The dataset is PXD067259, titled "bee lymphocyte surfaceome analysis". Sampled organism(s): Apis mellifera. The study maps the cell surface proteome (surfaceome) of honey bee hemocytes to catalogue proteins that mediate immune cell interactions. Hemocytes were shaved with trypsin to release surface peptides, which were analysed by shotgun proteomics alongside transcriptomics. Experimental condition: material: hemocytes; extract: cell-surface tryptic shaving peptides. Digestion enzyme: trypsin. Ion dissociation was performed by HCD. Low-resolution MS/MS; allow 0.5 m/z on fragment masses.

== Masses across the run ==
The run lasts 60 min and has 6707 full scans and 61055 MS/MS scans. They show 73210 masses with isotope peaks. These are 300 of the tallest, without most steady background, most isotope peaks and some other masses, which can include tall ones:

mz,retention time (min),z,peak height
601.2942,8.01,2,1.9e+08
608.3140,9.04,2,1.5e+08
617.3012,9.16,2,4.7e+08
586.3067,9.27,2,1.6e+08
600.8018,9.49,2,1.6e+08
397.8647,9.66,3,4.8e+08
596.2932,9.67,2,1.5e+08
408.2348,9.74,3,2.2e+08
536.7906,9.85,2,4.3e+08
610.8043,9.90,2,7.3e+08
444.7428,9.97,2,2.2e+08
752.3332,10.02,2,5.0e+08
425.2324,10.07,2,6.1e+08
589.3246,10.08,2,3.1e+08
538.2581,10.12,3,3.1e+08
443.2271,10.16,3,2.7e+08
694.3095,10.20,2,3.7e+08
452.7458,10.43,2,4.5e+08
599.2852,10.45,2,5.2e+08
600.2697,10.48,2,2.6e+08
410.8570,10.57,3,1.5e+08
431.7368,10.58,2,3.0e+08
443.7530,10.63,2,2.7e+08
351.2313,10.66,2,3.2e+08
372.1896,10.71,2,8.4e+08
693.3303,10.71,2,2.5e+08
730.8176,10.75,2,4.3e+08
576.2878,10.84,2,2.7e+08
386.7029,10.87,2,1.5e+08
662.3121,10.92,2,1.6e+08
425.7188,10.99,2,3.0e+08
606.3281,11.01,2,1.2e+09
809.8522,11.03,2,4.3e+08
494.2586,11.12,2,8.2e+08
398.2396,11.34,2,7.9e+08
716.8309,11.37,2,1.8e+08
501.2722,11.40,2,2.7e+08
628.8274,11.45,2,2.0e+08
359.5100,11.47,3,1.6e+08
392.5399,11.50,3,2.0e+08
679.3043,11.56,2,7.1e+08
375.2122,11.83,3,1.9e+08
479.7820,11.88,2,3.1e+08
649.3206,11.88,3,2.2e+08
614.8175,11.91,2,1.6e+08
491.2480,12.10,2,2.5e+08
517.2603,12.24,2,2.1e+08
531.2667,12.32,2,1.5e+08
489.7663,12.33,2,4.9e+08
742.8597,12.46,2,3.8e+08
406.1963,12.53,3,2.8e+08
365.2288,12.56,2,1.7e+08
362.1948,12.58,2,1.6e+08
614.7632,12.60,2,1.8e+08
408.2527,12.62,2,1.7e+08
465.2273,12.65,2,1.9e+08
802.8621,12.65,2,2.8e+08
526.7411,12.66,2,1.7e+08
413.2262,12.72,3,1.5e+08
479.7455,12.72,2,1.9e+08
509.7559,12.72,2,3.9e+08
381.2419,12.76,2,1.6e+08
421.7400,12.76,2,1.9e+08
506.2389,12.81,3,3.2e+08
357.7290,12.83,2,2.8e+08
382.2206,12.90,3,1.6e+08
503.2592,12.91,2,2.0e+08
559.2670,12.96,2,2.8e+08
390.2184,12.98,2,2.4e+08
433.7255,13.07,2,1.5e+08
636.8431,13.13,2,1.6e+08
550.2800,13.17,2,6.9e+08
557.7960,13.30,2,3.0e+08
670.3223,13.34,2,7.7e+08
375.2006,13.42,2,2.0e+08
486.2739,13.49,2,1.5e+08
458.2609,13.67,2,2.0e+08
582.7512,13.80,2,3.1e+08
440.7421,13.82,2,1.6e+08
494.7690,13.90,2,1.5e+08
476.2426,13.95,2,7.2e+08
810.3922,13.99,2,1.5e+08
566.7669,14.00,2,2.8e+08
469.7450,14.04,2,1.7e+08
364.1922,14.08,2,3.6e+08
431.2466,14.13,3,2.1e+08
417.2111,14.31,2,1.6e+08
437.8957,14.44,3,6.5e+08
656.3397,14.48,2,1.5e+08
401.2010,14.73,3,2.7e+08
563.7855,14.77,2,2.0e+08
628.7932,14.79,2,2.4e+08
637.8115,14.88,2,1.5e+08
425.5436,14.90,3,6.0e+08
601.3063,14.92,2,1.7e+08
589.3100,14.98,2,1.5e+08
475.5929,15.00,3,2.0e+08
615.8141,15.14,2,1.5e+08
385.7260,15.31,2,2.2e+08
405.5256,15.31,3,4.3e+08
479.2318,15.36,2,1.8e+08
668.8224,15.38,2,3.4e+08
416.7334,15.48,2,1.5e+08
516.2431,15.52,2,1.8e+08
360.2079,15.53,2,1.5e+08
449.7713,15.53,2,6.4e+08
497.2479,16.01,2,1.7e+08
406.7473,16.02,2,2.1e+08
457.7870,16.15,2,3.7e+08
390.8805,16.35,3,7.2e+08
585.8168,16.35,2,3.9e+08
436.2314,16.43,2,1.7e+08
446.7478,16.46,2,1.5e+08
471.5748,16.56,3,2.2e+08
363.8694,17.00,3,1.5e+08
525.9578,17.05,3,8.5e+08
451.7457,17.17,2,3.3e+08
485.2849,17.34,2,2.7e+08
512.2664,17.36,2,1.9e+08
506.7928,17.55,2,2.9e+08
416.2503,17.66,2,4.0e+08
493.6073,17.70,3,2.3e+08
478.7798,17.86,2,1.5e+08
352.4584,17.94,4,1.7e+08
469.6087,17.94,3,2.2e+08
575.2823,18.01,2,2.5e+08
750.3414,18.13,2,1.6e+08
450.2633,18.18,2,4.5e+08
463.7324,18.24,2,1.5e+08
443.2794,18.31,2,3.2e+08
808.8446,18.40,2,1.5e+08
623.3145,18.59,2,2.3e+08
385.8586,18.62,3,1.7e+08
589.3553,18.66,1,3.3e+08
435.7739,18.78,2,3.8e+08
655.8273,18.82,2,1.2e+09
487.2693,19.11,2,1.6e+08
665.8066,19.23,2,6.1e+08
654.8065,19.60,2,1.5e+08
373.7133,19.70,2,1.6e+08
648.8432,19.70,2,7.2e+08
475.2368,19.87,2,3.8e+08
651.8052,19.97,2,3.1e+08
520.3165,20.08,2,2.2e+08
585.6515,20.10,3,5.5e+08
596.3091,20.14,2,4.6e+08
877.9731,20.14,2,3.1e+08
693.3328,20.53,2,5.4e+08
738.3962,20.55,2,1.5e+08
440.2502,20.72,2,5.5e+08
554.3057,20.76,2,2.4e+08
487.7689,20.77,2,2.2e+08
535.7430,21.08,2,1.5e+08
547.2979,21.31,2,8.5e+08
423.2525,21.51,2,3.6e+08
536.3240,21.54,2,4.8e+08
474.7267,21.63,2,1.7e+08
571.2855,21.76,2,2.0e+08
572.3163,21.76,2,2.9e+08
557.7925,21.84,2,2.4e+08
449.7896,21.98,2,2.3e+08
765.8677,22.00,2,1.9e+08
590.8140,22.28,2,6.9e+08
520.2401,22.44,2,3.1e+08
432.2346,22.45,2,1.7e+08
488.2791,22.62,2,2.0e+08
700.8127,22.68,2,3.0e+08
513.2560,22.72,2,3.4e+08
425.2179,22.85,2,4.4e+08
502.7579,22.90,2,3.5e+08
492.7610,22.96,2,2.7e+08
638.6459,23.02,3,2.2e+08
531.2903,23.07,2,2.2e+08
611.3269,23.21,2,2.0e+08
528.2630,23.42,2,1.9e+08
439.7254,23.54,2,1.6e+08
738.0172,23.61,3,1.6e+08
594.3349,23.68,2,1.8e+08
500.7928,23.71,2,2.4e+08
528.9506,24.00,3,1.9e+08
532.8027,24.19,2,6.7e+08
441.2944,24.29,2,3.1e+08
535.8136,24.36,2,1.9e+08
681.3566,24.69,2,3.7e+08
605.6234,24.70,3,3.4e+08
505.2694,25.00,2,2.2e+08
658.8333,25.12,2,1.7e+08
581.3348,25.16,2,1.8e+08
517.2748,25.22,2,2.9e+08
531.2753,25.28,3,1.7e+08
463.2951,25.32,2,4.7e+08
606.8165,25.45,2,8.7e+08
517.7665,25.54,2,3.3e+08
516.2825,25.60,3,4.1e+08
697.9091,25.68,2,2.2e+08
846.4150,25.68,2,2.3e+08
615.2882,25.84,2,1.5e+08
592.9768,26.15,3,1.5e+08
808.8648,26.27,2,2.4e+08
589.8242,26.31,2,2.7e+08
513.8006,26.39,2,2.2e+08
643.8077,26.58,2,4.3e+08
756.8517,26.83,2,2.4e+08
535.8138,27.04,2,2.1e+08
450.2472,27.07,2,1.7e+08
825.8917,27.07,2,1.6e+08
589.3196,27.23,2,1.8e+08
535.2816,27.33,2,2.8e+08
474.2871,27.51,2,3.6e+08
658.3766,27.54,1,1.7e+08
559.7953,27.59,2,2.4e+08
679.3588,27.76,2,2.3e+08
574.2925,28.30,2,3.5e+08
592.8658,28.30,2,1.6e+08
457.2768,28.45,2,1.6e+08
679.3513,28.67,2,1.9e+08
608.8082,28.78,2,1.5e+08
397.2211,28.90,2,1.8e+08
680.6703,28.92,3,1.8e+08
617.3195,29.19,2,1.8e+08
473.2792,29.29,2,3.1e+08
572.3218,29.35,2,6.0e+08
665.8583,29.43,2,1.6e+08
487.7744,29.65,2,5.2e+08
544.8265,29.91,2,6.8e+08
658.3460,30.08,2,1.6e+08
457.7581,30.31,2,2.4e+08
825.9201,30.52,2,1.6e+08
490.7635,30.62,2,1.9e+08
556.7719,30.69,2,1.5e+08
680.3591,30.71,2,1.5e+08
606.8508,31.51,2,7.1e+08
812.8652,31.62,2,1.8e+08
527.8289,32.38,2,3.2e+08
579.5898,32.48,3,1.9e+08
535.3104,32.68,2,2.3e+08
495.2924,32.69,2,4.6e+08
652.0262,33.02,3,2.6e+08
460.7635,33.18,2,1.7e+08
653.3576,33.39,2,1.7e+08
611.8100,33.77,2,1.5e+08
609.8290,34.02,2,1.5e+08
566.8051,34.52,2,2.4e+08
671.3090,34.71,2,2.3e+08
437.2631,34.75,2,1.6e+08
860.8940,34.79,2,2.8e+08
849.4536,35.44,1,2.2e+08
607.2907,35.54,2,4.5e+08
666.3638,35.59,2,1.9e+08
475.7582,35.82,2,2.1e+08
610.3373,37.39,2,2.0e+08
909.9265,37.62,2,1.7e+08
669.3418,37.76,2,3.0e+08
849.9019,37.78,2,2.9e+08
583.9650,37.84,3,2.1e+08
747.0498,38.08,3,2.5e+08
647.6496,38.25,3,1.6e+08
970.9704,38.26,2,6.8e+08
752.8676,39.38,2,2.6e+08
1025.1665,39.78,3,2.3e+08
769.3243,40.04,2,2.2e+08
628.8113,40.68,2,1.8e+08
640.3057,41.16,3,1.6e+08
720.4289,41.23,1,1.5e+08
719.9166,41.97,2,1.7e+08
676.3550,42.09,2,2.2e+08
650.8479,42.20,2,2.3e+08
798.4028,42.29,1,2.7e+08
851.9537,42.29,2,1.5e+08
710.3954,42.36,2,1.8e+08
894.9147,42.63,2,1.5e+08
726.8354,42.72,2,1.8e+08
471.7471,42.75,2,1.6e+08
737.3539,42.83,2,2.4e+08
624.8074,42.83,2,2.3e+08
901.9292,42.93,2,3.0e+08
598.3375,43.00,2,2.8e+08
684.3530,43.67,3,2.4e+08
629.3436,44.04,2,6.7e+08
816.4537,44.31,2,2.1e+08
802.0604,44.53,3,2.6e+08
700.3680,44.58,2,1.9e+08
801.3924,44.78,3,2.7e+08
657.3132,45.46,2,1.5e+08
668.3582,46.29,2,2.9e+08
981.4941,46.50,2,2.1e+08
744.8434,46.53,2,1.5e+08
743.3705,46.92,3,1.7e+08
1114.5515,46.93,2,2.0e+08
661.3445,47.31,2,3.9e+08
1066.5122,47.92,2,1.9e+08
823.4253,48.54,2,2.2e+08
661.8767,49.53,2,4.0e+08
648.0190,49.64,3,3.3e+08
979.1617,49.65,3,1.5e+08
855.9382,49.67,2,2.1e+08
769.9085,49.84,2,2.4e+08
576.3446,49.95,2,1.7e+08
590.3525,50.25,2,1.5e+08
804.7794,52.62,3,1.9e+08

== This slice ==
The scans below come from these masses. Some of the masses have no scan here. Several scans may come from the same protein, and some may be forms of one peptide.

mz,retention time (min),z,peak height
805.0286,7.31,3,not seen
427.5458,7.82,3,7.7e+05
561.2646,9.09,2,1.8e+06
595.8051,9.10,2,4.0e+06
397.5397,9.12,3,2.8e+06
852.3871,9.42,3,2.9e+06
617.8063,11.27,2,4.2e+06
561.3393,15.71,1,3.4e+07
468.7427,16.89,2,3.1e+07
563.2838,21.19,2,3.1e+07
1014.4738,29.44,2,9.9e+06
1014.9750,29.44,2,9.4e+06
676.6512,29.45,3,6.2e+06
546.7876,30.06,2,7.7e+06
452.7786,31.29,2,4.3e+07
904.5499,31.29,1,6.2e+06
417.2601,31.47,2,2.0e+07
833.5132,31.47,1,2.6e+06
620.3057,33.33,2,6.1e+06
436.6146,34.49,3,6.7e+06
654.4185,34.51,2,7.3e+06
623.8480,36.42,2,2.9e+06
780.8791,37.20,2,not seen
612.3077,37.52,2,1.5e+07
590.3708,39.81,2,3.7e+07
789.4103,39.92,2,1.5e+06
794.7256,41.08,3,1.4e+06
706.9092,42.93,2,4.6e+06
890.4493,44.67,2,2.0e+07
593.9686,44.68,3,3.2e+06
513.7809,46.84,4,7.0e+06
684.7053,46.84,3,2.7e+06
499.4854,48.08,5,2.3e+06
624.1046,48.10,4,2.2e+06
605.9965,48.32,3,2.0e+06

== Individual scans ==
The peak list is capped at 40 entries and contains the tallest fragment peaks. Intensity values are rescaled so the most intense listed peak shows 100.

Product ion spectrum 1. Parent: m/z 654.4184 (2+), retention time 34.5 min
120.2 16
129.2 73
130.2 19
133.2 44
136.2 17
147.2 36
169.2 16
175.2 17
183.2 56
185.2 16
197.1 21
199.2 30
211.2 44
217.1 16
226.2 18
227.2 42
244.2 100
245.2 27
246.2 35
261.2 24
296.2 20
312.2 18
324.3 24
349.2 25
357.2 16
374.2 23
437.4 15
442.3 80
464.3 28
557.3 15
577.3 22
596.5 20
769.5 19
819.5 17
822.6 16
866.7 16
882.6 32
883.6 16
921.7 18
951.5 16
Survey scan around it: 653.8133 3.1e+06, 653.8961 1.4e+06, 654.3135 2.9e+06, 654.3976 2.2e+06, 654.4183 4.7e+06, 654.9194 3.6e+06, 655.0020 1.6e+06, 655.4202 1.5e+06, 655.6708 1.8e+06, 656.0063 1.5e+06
Candidate peptides:
1. KSPILLVDPVVK (confidence 0.99)
Matched peaks: y1-H2O (129.2), y1 (147.2), b2-NH3 (199.2), y2 (246.2), b3-NH3 (296.2), y4 (442.3), y5 (557.3), y7 (769.5), b8 (866.7), y8 (882.6), y8 M+1 (883.6)

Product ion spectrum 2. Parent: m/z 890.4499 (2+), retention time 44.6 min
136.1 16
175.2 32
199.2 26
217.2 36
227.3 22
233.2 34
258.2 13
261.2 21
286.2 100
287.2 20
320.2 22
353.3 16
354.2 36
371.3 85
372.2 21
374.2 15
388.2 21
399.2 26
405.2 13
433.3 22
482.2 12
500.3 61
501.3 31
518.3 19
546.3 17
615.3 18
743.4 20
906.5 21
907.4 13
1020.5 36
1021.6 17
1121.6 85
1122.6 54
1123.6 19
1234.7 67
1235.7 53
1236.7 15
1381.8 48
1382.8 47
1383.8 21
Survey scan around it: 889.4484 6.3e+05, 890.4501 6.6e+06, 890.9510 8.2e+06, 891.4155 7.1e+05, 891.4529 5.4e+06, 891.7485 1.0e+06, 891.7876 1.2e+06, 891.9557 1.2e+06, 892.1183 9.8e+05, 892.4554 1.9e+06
Candidate peptides:
1. GDLLFLTNYQDEPVR (confidence 0.99)
Matched peaks: Y immonium (136.1), y1 (175.2), a3 (258.2), b3 (286.2), y3-H2O (353.3), y3 (371.3), y3 M+1 (372.2), b4 (399.2), y4 (500.3), a5 (518.3), b5 (546.3), y5 (615.3), y6 (743.4), y7 (906.5), y7 M+1 (907.4), y8 (1020.5), y8 M+1 (1021.6), y9 (1121.6), y9 M+1 (1122.6), y10 (1234.7), y10 M+1 (1235.7), y11 (1381.8), y11 M+1 (1382.8)

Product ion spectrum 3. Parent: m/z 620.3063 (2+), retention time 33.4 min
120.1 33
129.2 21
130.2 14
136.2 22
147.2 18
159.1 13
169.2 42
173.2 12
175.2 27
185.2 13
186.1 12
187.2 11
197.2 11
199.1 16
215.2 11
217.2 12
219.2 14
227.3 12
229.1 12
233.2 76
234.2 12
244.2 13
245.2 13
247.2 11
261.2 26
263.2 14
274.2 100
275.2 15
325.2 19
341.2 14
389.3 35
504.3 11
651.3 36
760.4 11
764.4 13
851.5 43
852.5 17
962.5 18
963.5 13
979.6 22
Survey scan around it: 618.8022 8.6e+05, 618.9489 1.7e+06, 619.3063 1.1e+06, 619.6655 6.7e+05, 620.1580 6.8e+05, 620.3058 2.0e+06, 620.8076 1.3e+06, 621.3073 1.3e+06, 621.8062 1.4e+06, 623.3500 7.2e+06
Candidate peptides:
1. M(ox)LQSIFDDVR (confidence 0.99)
Matched peaks: y1 (175.2), a2 (233.2), b2 (261.2), y2 (274.2), y3 or b3 (389.3), y4 (504.3), y5 (651.3), y6 (764.4), y7 (851.5), y7 M+1 (852.5), y8-NH3 (962.5), y8-NH3 M+1 (963.5), y8 (979.6)

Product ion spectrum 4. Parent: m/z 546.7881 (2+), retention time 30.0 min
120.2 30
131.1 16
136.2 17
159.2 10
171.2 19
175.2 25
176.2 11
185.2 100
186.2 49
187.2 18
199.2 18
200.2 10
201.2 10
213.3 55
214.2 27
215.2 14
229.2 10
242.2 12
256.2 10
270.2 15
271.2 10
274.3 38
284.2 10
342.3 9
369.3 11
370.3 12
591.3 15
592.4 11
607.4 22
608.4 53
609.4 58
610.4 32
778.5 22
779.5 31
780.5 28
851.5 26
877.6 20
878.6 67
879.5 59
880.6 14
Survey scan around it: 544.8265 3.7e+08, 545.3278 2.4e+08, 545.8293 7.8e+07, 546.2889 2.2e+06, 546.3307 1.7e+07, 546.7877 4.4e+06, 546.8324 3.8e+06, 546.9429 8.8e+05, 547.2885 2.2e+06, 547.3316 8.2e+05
Candidate peptides: unknown

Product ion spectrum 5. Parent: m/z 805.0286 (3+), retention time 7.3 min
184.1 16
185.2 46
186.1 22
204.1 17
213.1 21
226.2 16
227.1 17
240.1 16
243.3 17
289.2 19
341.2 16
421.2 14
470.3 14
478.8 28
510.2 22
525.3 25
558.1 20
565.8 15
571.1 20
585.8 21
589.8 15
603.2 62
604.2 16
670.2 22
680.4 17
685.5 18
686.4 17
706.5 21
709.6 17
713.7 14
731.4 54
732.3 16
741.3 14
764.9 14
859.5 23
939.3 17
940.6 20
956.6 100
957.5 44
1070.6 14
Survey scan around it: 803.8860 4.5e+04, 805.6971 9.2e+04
Candidate peptides:
1. LVQNNSNEDSQNNPQQGQENR (confidence 0.90)
Matched peaks: a2 (185.2), b2 (213.1), y2 (289.2), b3 (341.2), y8^2 (478.8), y5 (603.2), y5 M+1 (604.2), y6 (731.4), y6 M+1 (732.3), y7 (859.5), y8 (956.6), y8 M+1 (957.5), y9 (1070.6)

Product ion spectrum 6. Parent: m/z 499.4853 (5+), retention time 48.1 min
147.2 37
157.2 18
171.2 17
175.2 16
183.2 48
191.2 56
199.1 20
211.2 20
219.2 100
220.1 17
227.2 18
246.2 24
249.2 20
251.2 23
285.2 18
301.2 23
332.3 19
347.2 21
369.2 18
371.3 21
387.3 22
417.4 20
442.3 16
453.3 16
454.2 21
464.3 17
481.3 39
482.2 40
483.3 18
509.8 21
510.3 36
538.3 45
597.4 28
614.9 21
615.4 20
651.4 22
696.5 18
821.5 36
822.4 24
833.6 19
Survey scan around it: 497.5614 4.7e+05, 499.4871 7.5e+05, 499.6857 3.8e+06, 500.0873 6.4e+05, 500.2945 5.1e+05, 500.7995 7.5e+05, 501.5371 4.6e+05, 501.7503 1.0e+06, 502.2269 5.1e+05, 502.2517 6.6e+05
Candidate peptides:
1. FALPTSDHILGLPIGQHVHLTVK (confidence 0.99)
Matched peaks: y1 (147.2), a2 (191.2), b2 (219.2), y2 (246.2), b3 (332.3), y3 (347.2), y7^2 (417.4), y4-H2O (442.3), y8^2 (481.3), y9^2 (509.8), y5 (597.4), y11^2 (614.9), y6 (696.5), y7 (833.6)

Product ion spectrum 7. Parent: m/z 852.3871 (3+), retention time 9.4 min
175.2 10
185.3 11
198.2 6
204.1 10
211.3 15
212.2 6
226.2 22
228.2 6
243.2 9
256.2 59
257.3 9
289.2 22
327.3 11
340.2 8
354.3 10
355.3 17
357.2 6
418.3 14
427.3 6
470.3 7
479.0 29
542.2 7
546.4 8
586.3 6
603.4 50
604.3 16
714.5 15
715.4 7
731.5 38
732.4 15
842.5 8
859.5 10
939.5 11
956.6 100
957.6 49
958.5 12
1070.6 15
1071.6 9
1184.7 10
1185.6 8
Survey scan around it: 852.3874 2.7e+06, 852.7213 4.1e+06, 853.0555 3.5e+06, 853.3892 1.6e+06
Against scan 5, the neutral mass is about 142.08 Da heavier. Recurring here: that scan's y2, y5, y6, y7, y8, y8^2 and y9. Shifted by that mass: scan 5's b2 to 355.3 (b4 here).
Candidate peptides:
1. AALVQNNSNEDSQNNPQQGQENR (confidence 0.99)
Matched peaks: y1 (175.2), a3 (228.2), b3 (256.2), y2 (289.2), a4 (327.3), b4 (355.3), y3 (418.3), y8^2 (479.0), y4 (546.4), y5-NH3 (586.3), y5 (603.4), y5 M+1 (604.3), y6-NH3 (714.5), y6-NH3 M+1 (715.4), y6 (731.5), y6 M+1 (732.4), y7-NH3 (842.5), y7 (859.5), y8-NH3 (939.5), y8 (956.6), y8 M+1 (957.6), y9 (1070.6), y9 M+1 (1071.6), y10 (1184.7), y10 M+1 (1185.6)

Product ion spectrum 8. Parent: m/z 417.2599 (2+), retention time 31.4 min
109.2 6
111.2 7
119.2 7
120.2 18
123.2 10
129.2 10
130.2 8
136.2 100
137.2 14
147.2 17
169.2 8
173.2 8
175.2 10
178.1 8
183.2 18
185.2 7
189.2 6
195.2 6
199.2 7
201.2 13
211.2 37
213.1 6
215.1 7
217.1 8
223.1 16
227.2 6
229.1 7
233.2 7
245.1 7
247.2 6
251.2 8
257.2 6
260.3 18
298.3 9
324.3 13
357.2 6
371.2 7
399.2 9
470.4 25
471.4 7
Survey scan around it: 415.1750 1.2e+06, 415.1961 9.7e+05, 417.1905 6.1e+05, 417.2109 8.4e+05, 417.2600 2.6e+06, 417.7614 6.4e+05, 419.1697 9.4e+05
Candidate peptides:
1. YSLPLIK (confidence 0.95)
Matched peaks: y1-H2O (129.2), y1 (147.2), a2 (223.1), b2-H2O (233.2), b2 (251.2), y2 (260.3), y4 (470.4), y4 M+1 (471.4)

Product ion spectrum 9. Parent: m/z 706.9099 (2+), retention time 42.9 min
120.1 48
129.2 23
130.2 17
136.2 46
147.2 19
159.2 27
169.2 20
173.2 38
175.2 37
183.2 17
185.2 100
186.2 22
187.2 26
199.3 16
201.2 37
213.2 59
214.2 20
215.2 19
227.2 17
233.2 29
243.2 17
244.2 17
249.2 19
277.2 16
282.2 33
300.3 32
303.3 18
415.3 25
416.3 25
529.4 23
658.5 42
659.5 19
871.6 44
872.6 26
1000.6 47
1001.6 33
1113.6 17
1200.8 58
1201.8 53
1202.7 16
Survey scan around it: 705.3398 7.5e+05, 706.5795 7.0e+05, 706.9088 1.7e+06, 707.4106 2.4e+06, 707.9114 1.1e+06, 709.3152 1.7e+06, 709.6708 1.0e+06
Candidate peptides:
1. VLSLENVELLQR (confidence 0.99)
Matched peaks: y1 (175.2), a2 (185.2), b2 (213.2), b3-H2O (282.2), b3 (300.3), y2 (303.3), y3 (416.3), y4 (529.4), y5 (658.5), y5 M+1 (659.5), y7 (871.6), y7 M+1 (872.6), y8 (1000.6), y8 M+1 (1001.6), y9 (1113.6), y10 (1200.8), y10 M+1 (1201.8)

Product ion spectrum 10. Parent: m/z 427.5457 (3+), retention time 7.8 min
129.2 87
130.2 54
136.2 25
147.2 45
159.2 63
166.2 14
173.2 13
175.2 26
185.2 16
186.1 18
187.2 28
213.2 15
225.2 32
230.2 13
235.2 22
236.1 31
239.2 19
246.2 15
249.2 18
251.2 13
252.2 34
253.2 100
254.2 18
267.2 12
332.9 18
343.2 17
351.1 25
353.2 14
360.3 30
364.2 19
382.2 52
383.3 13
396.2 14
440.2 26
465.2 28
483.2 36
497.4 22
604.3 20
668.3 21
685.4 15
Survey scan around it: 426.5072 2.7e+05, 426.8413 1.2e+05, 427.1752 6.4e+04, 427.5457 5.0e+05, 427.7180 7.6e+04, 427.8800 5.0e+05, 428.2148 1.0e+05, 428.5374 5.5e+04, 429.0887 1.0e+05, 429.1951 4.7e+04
Candidate peptides:
1. DHETLSTHNVK (confidence 0.99)
Matched peaks: y1-H2O (129.2), y1 (147.2), a2 (225.2), b2-H2O (235.2), y2 (246.2), y4^2 (249.2), b2 (253.2), y7^3 (267.2), y6^2 or y3-NH3 (343.2), y3 (360.3), b3-H2O (364.2), b3 (382.2), b3 M+1 (383.3), b4 (483.2), y4 (497.4), y6 (685.4)

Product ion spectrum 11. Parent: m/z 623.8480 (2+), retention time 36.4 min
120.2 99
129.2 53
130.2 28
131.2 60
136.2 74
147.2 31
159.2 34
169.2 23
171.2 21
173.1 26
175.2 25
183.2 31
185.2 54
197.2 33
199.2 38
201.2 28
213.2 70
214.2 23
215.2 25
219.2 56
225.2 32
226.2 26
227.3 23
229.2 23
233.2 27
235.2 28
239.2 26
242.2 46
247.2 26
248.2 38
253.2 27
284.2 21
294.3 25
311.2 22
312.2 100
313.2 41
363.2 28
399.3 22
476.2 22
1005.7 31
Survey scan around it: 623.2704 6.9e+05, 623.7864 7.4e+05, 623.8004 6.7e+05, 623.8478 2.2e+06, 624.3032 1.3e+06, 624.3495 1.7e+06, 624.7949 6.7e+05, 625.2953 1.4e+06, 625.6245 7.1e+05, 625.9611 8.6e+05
Candidate peptides:
1. LQSLDTLLDTK (confidence 0.99)
Matched peaks: y1-H2O (129.2), y1 (147.2), b2-NH3 (225.2), b2 (242.2), y2 (248.2), b3-H2O (311.2), b3-NH3 (312.2), y3 (363.2), y4 (476.2), y9 (1005.7)

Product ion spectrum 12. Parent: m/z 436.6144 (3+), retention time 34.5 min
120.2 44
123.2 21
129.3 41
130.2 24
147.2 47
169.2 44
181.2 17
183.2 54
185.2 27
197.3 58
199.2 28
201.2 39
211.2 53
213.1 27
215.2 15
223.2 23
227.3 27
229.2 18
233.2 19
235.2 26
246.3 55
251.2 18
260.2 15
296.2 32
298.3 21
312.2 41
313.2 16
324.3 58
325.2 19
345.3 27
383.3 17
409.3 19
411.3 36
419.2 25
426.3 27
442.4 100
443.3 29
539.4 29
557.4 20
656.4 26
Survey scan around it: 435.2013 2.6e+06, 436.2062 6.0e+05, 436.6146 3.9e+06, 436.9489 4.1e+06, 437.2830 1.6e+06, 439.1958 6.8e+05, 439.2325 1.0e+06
The same neutral mass as scan 1, in a different charge state and at about the same time. Recurring here: that scan's y1, y2, y4 and y5.
Candidate peptides:
1. KSPILLVDPVVK (confidence 0.99)
Matched peaks: y1 (147.2), y2-NH3 (229.2), y2 (246.3), y3 (345.3), b4-NH3 (409.3), b4 (426.3), y4 (442.4), y4 M+1 (443.3), b5 (539.4), y5 (557.4), y6 (656.4)

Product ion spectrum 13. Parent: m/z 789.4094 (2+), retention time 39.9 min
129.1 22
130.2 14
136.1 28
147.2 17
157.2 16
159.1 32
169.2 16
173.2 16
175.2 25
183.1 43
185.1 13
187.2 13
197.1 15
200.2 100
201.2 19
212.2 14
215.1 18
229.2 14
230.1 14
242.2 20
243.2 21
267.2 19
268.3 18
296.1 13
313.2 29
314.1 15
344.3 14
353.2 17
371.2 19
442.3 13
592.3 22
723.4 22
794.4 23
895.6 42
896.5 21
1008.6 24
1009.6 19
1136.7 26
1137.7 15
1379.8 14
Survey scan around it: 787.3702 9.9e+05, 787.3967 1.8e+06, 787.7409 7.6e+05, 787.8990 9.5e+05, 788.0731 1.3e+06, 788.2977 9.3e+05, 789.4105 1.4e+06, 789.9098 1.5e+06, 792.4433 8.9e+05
Candidate peptides:
1. AQLEQLTAMGFVNR (confidence 0.99)
Matched peaks: y1-H2O (157.2), y1 (175.2), b2-NH3 (183.1), b2 (200.2), b3-NH3 (296.1), b3 (313.2), y3-NH3 (371.2), b4 (442.3), y5 (592.3), y6 (723.4), y7 (794.4), y8 (895.6), y8 M+1 (896.5), y9 (1008.6), y9 M+1 (1009.6), y10 (1136.7), y10 M+1 (1137.7)

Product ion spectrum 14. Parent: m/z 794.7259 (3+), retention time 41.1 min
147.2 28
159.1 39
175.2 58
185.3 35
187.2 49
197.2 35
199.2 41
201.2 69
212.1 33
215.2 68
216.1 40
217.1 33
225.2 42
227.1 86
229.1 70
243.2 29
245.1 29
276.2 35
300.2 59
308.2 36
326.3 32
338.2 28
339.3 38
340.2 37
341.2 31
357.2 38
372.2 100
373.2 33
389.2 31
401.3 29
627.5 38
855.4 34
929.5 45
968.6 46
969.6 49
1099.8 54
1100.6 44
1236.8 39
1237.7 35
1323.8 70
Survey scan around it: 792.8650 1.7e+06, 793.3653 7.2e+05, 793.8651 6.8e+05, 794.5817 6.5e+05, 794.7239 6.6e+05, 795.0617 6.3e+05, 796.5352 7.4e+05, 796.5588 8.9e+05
Candidate peptides:
1. ELM(ox)QSNPEISHMLNNPELLR with an M+1 precursor (confidence 0.90)
Matched peaks: y1 (175.2), y3^2 (201.2), a2 (215.2), b2 (243.2), b3-H2O (372.2), b3-H2O M+1 (373.2), y3 (401.3), y5 (627.5), y7 (855.4), y8 (968.6), y9 (1099.8), y9 M+1 (1100.6), y10 (1236.8), y10 M+1 (1237.7), y11 (1323.8)

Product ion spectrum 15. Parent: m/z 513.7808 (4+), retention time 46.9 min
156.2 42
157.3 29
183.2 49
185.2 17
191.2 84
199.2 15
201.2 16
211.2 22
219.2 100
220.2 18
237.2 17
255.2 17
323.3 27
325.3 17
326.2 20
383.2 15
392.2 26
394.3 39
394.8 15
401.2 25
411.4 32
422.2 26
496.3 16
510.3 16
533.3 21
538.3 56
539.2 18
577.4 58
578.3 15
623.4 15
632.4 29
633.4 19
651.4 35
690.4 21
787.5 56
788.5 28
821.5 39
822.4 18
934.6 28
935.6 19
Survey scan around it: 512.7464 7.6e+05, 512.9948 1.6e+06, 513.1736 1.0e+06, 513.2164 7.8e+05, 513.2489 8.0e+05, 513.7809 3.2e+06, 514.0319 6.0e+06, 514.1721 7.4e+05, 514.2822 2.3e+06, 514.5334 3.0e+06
Compared with scan 6, the neutral mass is about 441.30 Da lighter. The peaks in common include scan 6's b2. Moved by the same mass, divided by the ion's charge: scan 6's y5 to 156.2 (y1 here), y6 to 255.2 (y2 here), y7 to 392.2 (y3 here), y11^2 to 394.3 (y7^2 here).
Candidate peptides:
1. FALPTSDHILGLPIGQHVH (confidence 0.90)
Matched peaks: y1 (156.2), a2 (191.2), b2-H2O (201.2), b2 (219.2), y2-H2O (237.2), y2 (255.2), y3 (392.2), y7^2 (394.3), b4-H2O (411.4), y5 (577.4), y5 M+1 (578.3), y6 (690.4), y7 (787.5), y7 M+1 (788.5)

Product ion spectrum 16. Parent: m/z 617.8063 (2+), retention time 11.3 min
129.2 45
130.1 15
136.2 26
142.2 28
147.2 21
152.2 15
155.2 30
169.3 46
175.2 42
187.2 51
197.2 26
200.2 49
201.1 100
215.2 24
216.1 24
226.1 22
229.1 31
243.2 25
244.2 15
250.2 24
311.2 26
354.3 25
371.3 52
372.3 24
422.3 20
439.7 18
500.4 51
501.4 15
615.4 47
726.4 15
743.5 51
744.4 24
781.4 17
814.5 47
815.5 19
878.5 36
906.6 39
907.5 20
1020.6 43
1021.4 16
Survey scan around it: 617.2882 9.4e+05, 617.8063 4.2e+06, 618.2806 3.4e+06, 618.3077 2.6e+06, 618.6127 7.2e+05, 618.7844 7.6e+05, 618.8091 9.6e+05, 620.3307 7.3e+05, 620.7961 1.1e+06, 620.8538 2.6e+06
Relative to scan 2, this peptide measures about 545.29 Da lighter. Recurring here: scan 2's y1, y3, y4, y5, y6, y7 and y8.
Candidate peptides:
1. LTNYQDEPVR (confidence 0.99)
Matched peaks: Y immonium (136.2), y1 (175.2), a2 (187.2), b2-H2O (197.2), b2 (215.2), b3-H2O (311.2), y3-NH3 (354.3), y3 (371.3), y4 (500.4), y4 M+1 (501.4), y5 (615.4), y6-NH3 (726.4), y6 (743.5), y6 M+1 (744.4), y7 (906.6), y7 M+1 (907.5), y8 (1020.6)

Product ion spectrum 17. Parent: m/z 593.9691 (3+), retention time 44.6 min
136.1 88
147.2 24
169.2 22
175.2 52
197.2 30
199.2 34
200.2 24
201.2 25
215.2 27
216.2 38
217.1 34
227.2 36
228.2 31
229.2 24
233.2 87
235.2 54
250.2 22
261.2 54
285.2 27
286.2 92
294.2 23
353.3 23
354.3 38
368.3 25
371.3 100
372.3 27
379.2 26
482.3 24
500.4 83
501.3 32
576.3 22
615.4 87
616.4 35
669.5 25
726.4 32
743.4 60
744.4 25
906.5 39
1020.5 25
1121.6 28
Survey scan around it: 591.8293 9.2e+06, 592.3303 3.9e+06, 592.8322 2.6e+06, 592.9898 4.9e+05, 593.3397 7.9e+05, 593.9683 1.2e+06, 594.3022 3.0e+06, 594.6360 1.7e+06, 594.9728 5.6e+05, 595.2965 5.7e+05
Same neutral mass as scan 2, at another charge and at about the same time. The peaks in common include scan 2's y1, y3, y4, y5, y6, y7, y8 and y9.
Candidate peptides:
1. GDLLFLTNYQDEPVR (confidence 0.99)
Matched peaks: Y immonium (136.1), y1 (175.2), b3 (286.2), y3-H2O (353.3), y3-NH3 (354.3), y3 (371.3), y3 M+1 (372.3), y4-H2O (482.3), y4 (500.4), y4 M+1 (501.3), y5 (615.4), y5 M+1 (616.4), y6-NH3 (726.4), y6 (743.4), y6 M+1 (744.4), y7 (906.5), y8 (1020.5), y9 (1121.6)

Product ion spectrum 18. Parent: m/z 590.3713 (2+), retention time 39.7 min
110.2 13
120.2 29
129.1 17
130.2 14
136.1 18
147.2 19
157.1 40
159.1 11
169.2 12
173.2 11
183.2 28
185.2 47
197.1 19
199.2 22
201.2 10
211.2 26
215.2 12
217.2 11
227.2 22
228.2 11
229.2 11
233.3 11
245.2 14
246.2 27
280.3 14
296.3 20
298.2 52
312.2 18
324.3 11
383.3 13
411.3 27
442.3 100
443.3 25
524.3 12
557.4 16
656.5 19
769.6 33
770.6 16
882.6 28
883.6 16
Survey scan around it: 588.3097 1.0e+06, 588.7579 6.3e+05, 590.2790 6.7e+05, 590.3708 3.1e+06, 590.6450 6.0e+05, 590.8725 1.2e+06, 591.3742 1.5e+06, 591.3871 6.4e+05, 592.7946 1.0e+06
Against scan 12, this peptide measures about 128.09 Da lighter. Shared peaks include that scan's y1, y2, y4, y5 and y6. Moved by the same mass: scan 12's b4 to 298.2 (b3 here), b5 to 411.3 (b4 here).
Candidate peptides:
1. SPILLVDPVVK (confidence 0.99)
Matched peaks: y1-H2O (129.1), y1 (147.2), a2 (157.1), b2 (185.2), y2 (246.2), b3-H2O (280.3), b3 (298.2), a4 (383.3), b4 (411.3), y4 (442.3), y4 M+1 (443.3), b5 (524.3), y5 (557.4), y6 (656.5), y7 (769.6), y7 M+1 (770.6), y8 (882.6), y8 M+1 (883.6)

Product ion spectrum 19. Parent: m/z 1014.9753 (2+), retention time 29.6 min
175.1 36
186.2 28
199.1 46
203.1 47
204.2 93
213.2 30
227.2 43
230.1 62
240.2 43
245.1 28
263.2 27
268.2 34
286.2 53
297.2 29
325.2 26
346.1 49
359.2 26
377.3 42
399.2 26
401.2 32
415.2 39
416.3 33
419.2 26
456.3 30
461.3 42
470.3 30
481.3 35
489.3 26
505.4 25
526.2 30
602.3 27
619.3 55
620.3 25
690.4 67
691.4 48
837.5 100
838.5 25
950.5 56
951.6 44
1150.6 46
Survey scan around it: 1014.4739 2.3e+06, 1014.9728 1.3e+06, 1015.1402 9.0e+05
Candidate peptides:
1. DSTDETQTSLLFANQTEK with an M+1 precursor (confidence 0.99)
Matched peaks: a2 (175.1), b2 (203.1), b3-H2O (286.2), y3-H2O (359.2), y3 (377.3), b4-H2O (401.2), b4 (419.2), y4 (505.4), y5-NH3 (602.3), y5 (619.3), y5 M+1 (620.3), y6 (690.4), y7 (837.5), y7 M+1 (838.5), y8 (950.5), y10 (1150.6)

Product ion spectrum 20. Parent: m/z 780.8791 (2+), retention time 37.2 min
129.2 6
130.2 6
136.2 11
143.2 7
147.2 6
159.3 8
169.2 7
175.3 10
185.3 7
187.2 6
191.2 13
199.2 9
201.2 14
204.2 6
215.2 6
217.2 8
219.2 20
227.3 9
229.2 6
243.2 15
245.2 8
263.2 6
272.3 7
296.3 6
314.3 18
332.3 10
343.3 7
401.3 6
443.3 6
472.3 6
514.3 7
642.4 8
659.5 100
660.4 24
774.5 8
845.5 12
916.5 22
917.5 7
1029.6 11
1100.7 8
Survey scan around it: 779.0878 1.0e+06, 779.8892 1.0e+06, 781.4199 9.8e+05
Candidate peptides:
1. SMLEALAADPAMANR (confidence 0.99)
Matched peaks: y1 (175.3), a2 (191.2), b2-H2O (201.2), b2 (219.2), y2-NH3 (272.3), b3-H2O (314.3), b3 (332.3), y3-NH3 (343.3), b4-H2O (443.3), b5-H2O (514.3), y6-NH3 (642.4), y6 (659.5), y6 M+1 (660.4), y7 (774.5), y8 (845.5), y9 (916.5), y9 M+1 (917.5), y10 (1029.6), y11 (1100.7)

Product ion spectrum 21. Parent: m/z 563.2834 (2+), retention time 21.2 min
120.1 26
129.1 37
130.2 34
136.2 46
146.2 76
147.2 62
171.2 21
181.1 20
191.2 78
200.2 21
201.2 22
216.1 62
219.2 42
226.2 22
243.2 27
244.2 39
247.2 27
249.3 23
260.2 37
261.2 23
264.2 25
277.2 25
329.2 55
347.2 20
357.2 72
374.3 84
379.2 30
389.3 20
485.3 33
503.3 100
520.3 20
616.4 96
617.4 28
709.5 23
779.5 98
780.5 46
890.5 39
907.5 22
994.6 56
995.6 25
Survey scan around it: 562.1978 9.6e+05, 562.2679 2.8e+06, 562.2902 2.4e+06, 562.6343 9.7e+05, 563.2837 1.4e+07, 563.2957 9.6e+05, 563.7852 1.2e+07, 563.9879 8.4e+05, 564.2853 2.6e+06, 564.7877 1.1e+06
Candidate peptides:
1. MSQYLENLK (confidence 0.99)
Matched peaks: y1-H2O (129.1), Y immonium (136.2), y1 (147.2), a2 (191.2), b2-H2O (201.2), b2 (219.2), y2-NH3 or y4-H2O^2 (243.2), y2 (260.2), b3-H2O (329.2), b3 (347.2), y3 (374.3), y4 (503.3), y5 (616.4), y5 M+1 (617.4), y6 (779.5), y6 M+1 (780.5), y7 (907.5), y8 (994.6), y8 M+1 (995.6)

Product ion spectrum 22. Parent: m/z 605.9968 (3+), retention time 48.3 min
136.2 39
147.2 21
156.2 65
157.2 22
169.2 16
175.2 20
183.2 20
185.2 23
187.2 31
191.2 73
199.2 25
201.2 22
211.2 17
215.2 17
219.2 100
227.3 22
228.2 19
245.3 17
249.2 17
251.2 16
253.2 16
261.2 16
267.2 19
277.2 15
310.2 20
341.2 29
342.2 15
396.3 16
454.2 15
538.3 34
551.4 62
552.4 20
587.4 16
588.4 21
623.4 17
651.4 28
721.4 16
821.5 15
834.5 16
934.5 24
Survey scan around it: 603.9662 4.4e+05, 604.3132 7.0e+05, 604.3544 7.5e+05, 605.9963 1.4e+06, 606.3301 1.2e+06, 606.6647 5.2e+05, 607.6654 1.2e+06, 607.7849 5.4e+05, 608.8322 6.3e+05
Compared with scan 15, the neutral mass is about 236.13 Da lighter. The peaks in common include scan 15's b2 and y1. Moved by the same mass: scan 15's y5 to 341.2 (y3 here), y6 to 454.2 (y4 here), y7 to 551.4 (y5 here).
Candidate peptides:
1. FALPTSDHILGLPIGQH (confidence 0.90)
Matched peaks: y1 (156.2), a2 (191.2), b2-H2O (201.2), b2 (219.2), y2-NH3 (267.2), y3 (341.2), y4 (454.2), y5 (551.4), y5 M+1 (552.4), y7 (721.4), y8 (834.5)

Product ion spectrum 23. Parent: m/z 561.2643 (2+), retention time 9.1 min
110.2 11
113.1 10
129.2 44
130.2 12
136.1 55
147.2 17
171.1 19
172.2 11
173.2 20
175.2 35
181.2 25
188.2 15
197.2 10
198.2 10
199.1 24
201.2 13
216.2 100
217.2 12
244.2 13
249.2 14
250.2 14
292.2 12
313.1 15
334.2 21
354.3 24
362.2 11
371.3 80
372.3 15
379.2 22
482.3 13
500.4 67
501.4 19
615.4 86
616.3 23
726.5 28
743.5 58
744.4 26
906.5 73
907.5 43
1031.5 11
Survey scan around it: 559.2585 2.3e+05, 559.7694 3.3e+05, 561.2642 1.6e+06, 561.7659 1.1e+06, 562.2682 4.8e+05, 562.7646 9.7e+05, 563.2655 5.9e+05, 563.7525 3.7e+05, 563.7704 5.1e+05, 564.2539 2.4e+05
Compared with scan 16, this peptide measures about 113.08 Da lighter. Shared peaks include that scan's y1, y3, y4, y5, y6 and y7.
Candidate peptides:
1. TNYQDEPVR (confidence 0.99)
Matched peaks: Y immonium (136.1), y1 (175.2), a2 (188.2), b2-H2O (198.2), b2-NH3 (199.1), b2 (216.2), y3-NH3 (354.3), b3-NH3 (362.2), y3 (371.3), b3 (379.2), y4-H2O (482.3), y4 (500.4), y4 M+1 (501.4), y5 (615.4), y5 M+1 (616.3), y6-NH3 (726.5), y6 (743.5), y6 M+1 (744.4), y7 (906.5), y7 M+1 (907.5)

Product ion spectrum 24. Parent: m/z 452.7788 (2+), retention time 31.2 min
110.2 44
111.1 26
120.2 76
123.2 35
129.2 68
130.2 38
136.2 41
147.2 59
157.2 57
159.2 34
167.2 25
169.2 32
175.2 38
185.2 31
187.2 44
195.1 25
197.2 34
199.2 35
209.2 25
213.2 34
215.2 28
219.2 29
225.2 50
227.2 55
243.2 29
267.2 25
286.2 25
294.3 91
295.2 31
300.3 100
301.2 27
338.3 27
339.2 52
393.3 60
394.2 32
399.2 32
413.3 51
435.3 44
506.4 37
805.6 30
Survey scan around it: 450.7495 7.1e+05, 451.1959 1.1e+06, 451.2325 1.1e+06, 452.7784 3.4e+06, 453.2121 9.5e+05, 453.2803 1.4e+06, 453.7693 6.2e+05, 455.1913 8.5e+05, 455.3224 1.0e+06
Candidate peptides:
1. VGEILVFK (confidence 0.99)
Matched peaks: F immonium (120.2), a2 (129.2), y1 (147.2), b2 (157.2), b3 (286.2), y2 (294.3), y3 (393.3), b4 (399.2), y4 (506.4), y7 (805.6)

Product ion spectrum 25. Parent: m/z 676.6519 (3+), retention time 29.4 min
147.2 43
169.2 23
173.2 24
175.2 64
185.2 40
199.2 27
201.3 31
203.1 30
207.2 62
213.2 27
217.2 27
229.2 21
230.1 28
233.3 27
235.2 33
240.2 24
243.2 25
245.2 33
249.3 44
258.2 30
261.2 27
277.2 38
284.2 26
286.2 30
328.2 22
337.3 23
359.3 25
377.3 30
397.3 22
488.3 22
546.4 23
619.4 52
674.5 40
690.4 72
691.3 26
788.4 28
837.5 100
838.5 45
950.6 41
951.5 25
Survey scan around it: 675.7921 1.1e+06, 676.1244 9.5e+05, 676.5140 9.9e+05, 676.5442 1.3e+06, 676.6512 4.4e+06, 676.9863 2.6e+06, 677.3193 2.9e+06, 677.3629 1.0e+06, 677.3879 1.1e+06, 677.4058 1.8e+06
Candidate peptides:
1. DSTDETQTSLLFANQTEK (confidence 0.90)
Matched peaks: y1 (147.2), a2 (175.2), b2-H2O (185.2), b2 (203.1), y2-H2O (258.2), b3-H2O (286.2), y3-H2O (359.3), y3 (377.3), y4-NH3 (488.3), y5 (619.4), y6 (690.4), y6 M+1 (691.3), y7 (837.5), y7 M+1 (838.5), y8 (950.6), y8 M+1 (951.5)

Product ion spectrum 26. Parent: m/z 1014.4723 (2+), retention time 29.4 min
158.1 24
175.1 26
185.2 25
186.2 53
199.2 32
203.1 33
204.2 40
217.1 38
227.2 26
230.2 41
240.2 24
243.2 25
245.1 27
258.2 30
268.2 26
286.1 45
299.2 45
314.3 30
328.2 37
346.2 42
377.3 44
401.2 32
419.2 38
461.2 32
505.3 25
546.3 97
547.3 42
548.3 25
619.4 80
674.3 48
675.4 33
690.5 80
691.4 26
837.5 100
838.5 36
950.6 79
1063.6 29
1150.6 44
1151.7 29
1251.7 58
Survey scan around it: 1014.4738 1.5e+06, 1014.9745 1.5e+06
Same neutral mass as scan 25, at another charge and at about the same time. Recurring here: that scan's b2, y3, y5, y6, y7 and y8.
Candidate peptides:
1. DSTDETQTSLLFANQTEK (confidence 0.99)
Matched peaks: a2 (175.1), b2-H2O (185.2), b2 (203.1), y2-H2O (258.2), b3-H2O (286.1), y3 (377.3), b4-H2O (401.2), b4 (419.2), y4 (505.3), b5 (548.3), y5 (619.4), y6 (690.5), y6 M+1 (691.4), y7 (837.5), y7 M+1 (838.5), y8 (950.6), y9 (1063.6), y10 (1150.6), y10 M+1 (1151.7), y11 (1251.7)

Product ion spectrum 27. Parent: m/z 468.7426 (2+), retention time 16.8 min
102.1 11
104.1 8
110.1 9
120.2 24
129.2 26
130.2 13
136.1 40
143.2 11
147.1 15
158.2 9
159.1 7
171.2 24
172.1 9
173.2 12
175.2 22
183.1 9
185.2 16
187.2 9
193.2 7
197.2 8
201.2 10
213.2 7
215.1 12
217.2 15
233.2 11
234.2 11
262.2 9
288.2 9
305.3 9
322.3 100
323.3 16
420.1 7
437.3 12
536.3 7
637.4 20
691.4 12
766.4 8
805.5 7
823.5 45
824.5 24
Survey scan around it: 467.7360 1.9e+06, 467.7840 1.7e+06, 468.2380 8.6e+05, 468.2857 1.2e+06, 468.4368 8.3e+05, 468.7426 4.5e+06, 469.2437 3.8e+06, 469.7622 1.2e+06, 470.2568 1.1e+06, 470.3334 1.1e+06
Candidate peptides:
1. IGETVDFR (confidence 0.99)
Matched peaks: F immonium (120.2), a2 (143.2), y1-NH3 (158.2), b2 (171.2), y1 (175.2), y2-NH3 (305.3), y2 (322.3), y3-NH3 (420.1), y3 (437.3), y4 (536.3), y5 (637.4), y6 (766.4), y7-H2O (805.5), y7 (823.5), y7 M+1 (824.5)

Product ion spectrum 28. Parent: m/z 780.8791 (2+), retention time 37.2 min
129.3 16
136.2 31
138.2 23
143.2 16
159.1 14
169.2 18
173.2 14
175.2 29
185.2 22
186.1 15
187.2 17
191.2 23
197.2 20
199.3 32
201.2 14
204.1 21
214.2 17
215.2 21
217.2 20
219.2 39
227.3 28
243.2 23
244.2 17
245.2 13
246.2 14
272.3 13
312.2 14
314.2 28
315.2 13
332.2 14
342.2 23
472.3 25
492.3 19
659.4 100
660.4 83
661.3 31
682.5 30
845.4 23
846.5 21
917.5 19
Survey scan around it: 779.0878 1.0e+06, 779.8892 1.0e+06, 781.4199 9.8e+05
The same precursor as scan 20 and at about the same time. Shared peaks include that scan's b2, b3, y1, y6 and y8.
Candidate peptides:
1. SMLEALAADPAMANR (confidence 0.90)
Matched peaks: y1 (175.2), a2 (191.2), b2-H2O (201.2), b2 (219.2), y2-NH3 (272.3), b3-H2O (314.2), b3 (332.2), y3-H2O (342.2), y6 (659.4), y8 (845.4)

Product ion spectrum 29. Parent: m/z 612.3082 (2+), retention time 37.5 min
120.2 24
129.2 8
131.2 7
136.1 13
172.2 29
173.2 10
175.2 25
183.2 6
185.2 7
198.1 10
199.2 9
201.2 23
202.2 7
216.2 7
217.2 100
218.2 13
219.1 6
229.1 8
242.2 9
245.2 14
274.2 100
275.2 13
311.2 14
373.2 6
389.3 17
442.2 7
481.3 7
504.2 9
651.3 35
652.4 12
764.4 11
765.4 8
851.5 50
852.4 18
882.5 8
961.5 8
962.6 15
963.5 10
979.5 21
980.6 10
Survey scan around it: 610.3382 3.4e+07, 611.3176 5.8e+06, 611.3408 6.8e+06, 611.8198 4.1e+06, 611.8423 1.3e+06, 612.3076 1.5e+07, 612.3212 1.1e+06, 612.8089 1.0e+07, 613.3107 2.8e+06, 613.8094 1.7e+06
Against scan 3, this peptide measures about 16.00 Da lighter. Shared peaks include scan 3's y1, y2, y4, y5, y6, y7 and y8. Moved by the same mass: that scan's b2 to 245.2.
Candidate peptides:
1. MLQSIFDDVR (confidence 0.99)
Matched peaks: F immonium (120.2), y1 (175.2), a2 (217.2), b2 (245.2), y2 (274.2), b3 (373.2), y3 (389.3), b4-H2O (442.2), y8-H2O^2 (481.3), y4 (504.2), y5 (651.3), y5 M+1 (652.4), y6 (764.4), y7 (851.5), y7 M+1 (852.4), y8-H2O (961.5), y8-NH3 (962.6), y8-NH3 M+1 (963.5), y8 (979.5), y8 M+1 (980.6)

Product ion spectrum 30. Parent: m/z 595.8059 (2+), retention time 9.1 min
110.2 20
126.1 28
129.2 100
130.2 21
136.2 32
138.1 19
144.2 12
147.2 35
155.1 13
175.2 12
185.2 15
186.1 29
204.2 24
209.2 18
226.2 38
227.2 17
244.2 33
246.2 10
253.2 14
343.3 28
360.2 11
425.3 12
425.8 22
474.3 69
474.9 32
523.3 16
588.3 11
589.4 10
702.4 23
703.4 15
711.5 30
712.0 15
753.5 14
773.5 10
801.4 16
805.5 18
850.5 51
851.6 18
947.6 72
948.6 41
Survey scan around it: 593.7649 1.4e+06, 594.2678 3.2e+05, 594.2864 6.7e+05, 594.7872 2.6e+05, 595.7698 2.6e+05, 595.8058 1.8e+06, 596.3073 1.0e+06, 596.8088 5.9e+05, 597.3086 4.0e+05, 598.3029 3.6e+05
Candidate peptides:
1. KDPPTEYNVK (confidence 0.99)
Matched peaks: y1-H2O (129.2), Y immonium (136.2), y1 (147.2), b2-H2O (226.2), b2 (244.2), y2 (246.2), y3-NH3 (343.3), y3 (360.2), y7^2 (425.8), y8^2 (474.3), y4 (523.3), y6 (753.5), y7 (850.5), y7 M+1 (851.6), y8 (947.6), y8 M+1 (948.6)

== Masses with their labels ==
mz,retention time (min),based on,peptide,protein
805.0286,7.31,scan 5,LVQNNSNEDSQNNPQQGQENR,Ubiquilin-like protein (A0A7M7GRK2)
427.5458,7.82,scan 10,DHETLSTHNVK,Ubiquilin-like protein (A0A7M7GRK2)
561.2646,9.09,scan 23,TNYQDEPVR,Signal peptidase complex catalytic subunit SEC11 (A0A7M7R3M1)
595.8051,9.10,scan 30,KDPPTEYNVK,NADH-cytochrome b5 reductase (A0A7M7R6H5)
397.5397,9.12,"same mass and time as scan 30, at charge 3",KDPPTEYNVK,NADH-cytochrome b5 reductase (A0A7M7R6H5)
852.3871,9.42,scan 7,AALVQNNSNEDSQNNPQQGQENR,Ubiquilin-like protein (A0A7M7GRK2)
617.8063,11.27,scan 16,LTNYQDEPVR,Signal peptidase complex catalytic subunit SEC11 (A0A7M7R3M1)
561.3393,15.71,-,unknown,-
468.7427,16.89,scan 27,IGETVDFR,NADH-cytochrome b5 reductase (A0A7M7R6H5)
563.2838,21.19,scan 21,MSQYLENLK,NADH-cytochrome b5 reductase (A0A7M7R6H5)
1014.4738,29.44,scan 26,DSTDETQTSLLFANQTEK,NADH-cytochrome b5 reductase (A0A7M7R6H5)
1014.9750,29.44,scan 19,DSTDETQTSLLFANQTEK with an M+1 precursor,NADH-cytochrome b5 reductase (A0A7M7R6H5)
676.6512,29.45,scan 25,DSTDETQTSLLFANQTEK,NADH-cytochrome b5 reductase (A0A7M7R6H5)
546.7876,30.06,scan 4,unknown,-
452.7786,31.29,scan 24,VGEILVFK,Signal peptidase complex catalytic subunit SEC11 (A0A7M7R3M1)
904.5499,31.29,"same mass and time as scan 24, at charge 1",VGEILVFK,Signal peptidase complex catalytic subunit SEC11 (A0A7M7R3M1)
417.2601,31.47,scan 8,YSLPLIK,NADH-cytochrome b5 reductase (A0A7M7R6H5)
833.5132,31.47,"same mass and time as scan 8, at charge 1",YSLPLIK,NADH-cytochrome b5 reductase (A0A7M7R6H5)
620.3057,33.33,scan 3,M(ox)LQSIFDDVR,Signal peptidase complex catalytic subunit SEC11 (A0A7M7R3M1)
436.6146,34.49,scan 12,KSPILLVDPVVK,NADH-cytochrome b5 reductase (A0A7M7R6H5)
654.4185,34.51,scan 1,KSPILLVDPVVK,NADH-cytochrome b5 reductase (A0A7M7R6H5)
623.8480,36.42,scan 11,LQSLDTLLDTK,Formin-like protein CG32138 isoform X1 (A0A7M7IGI8)
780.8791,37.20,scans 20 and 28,SMLEALAADPAMANR,Ubiquilin-like protein (A0A7M7GRK2)
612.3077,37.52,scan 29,MLQSIFDDVR,Signal peptidase complex catalytic subunit SEC11 (A0A7M7R3M1)
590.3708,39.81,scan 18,SPILLVDPVVK,NADH-cytochrome b5 reductase (A0A7M7R6H5)
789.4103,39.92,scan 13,AQLEQLTAMGFVNR,Ubiquilin-like protein (A0A7M7GRK2)
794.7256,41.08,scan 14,ELM(ox)QSNPEISHMLNNPELLR with an M+1 precursor,Ubiquilin-like protein (A0A7M7GRK2)
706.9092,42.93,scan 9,VLSLENVELLQR,Formin-like protein CG32138 isoform X1 (A0A7M7IGI8)
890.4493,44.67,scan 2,GDLLFLTNYQDEPVR,Signal peptidase complex catalytic subunit SEC11 (A0A7M7R3M1)
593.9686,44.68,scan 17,GDLLFLTNYQDEPVR,Signal peptidase complex catalytic subunit SEC11 (A0A7M7R3M1)
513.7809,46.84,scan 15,FALPTSDHILGLPIGQHVH,NADH-cytochrome b5 reductase (A0A7M7R6H5)
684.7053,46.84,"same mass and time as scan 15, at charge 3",FALPTSDHILGLPIGQHVH,NADH-cytochrome b5 reductase (A0A7M7R6H5)
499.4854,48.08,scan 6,FALPTSDHILGLPIGQHVHLTVK,NADH-cytochrome b5 reductase (A0A7M7R6H5)
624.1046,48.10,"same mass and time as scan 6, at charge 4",FALPTSDHILGLPIGQHVHLTVK,NADH-cytochrome b5 reductase (A0A7M7R6H5)
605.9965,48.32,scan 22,FALPTSDHILGLPIGQH,NADH-cytochrome b5 reductase (A0A7M7R6H5)

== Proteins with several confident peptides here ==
- Scans 1, 6, 8, 12, 15, 18, 19, 21, 22, 25, 26, 27 and 30: 10 peptides of NADH-cytochrome b5 reductase (413189, A0A7M7R6H5). These scans cover residues 43-61, 74-96, 139-155, 176-185 and 209-226 of its 313 residues.
- Scans 2, 3, 16, 17, 23, 24 and 29: 5 peptides of Signal peptidase complex catalytic subunit SEC11 (409397, A0A7M7R3M1). These scans cover residues 1-10 and 63-85 of its 180 residues.
- Scans 5, 7, 10, 13, 14, 20 and 28: 6 peptides of Ubiquilin-like protein (410054, A0A7M7GRK2). These scans cover residues 61-71, 177-196, 255-277, 337-351 and 486-499 of its 529 residues.
- Scans 9 and 11: 2 peptides of Formin-like protein CG32138 isoform X1 (LOC410904, A0A7M7IGI8). These scans cover residues 728-739 and 846-856 of its 1094 residues.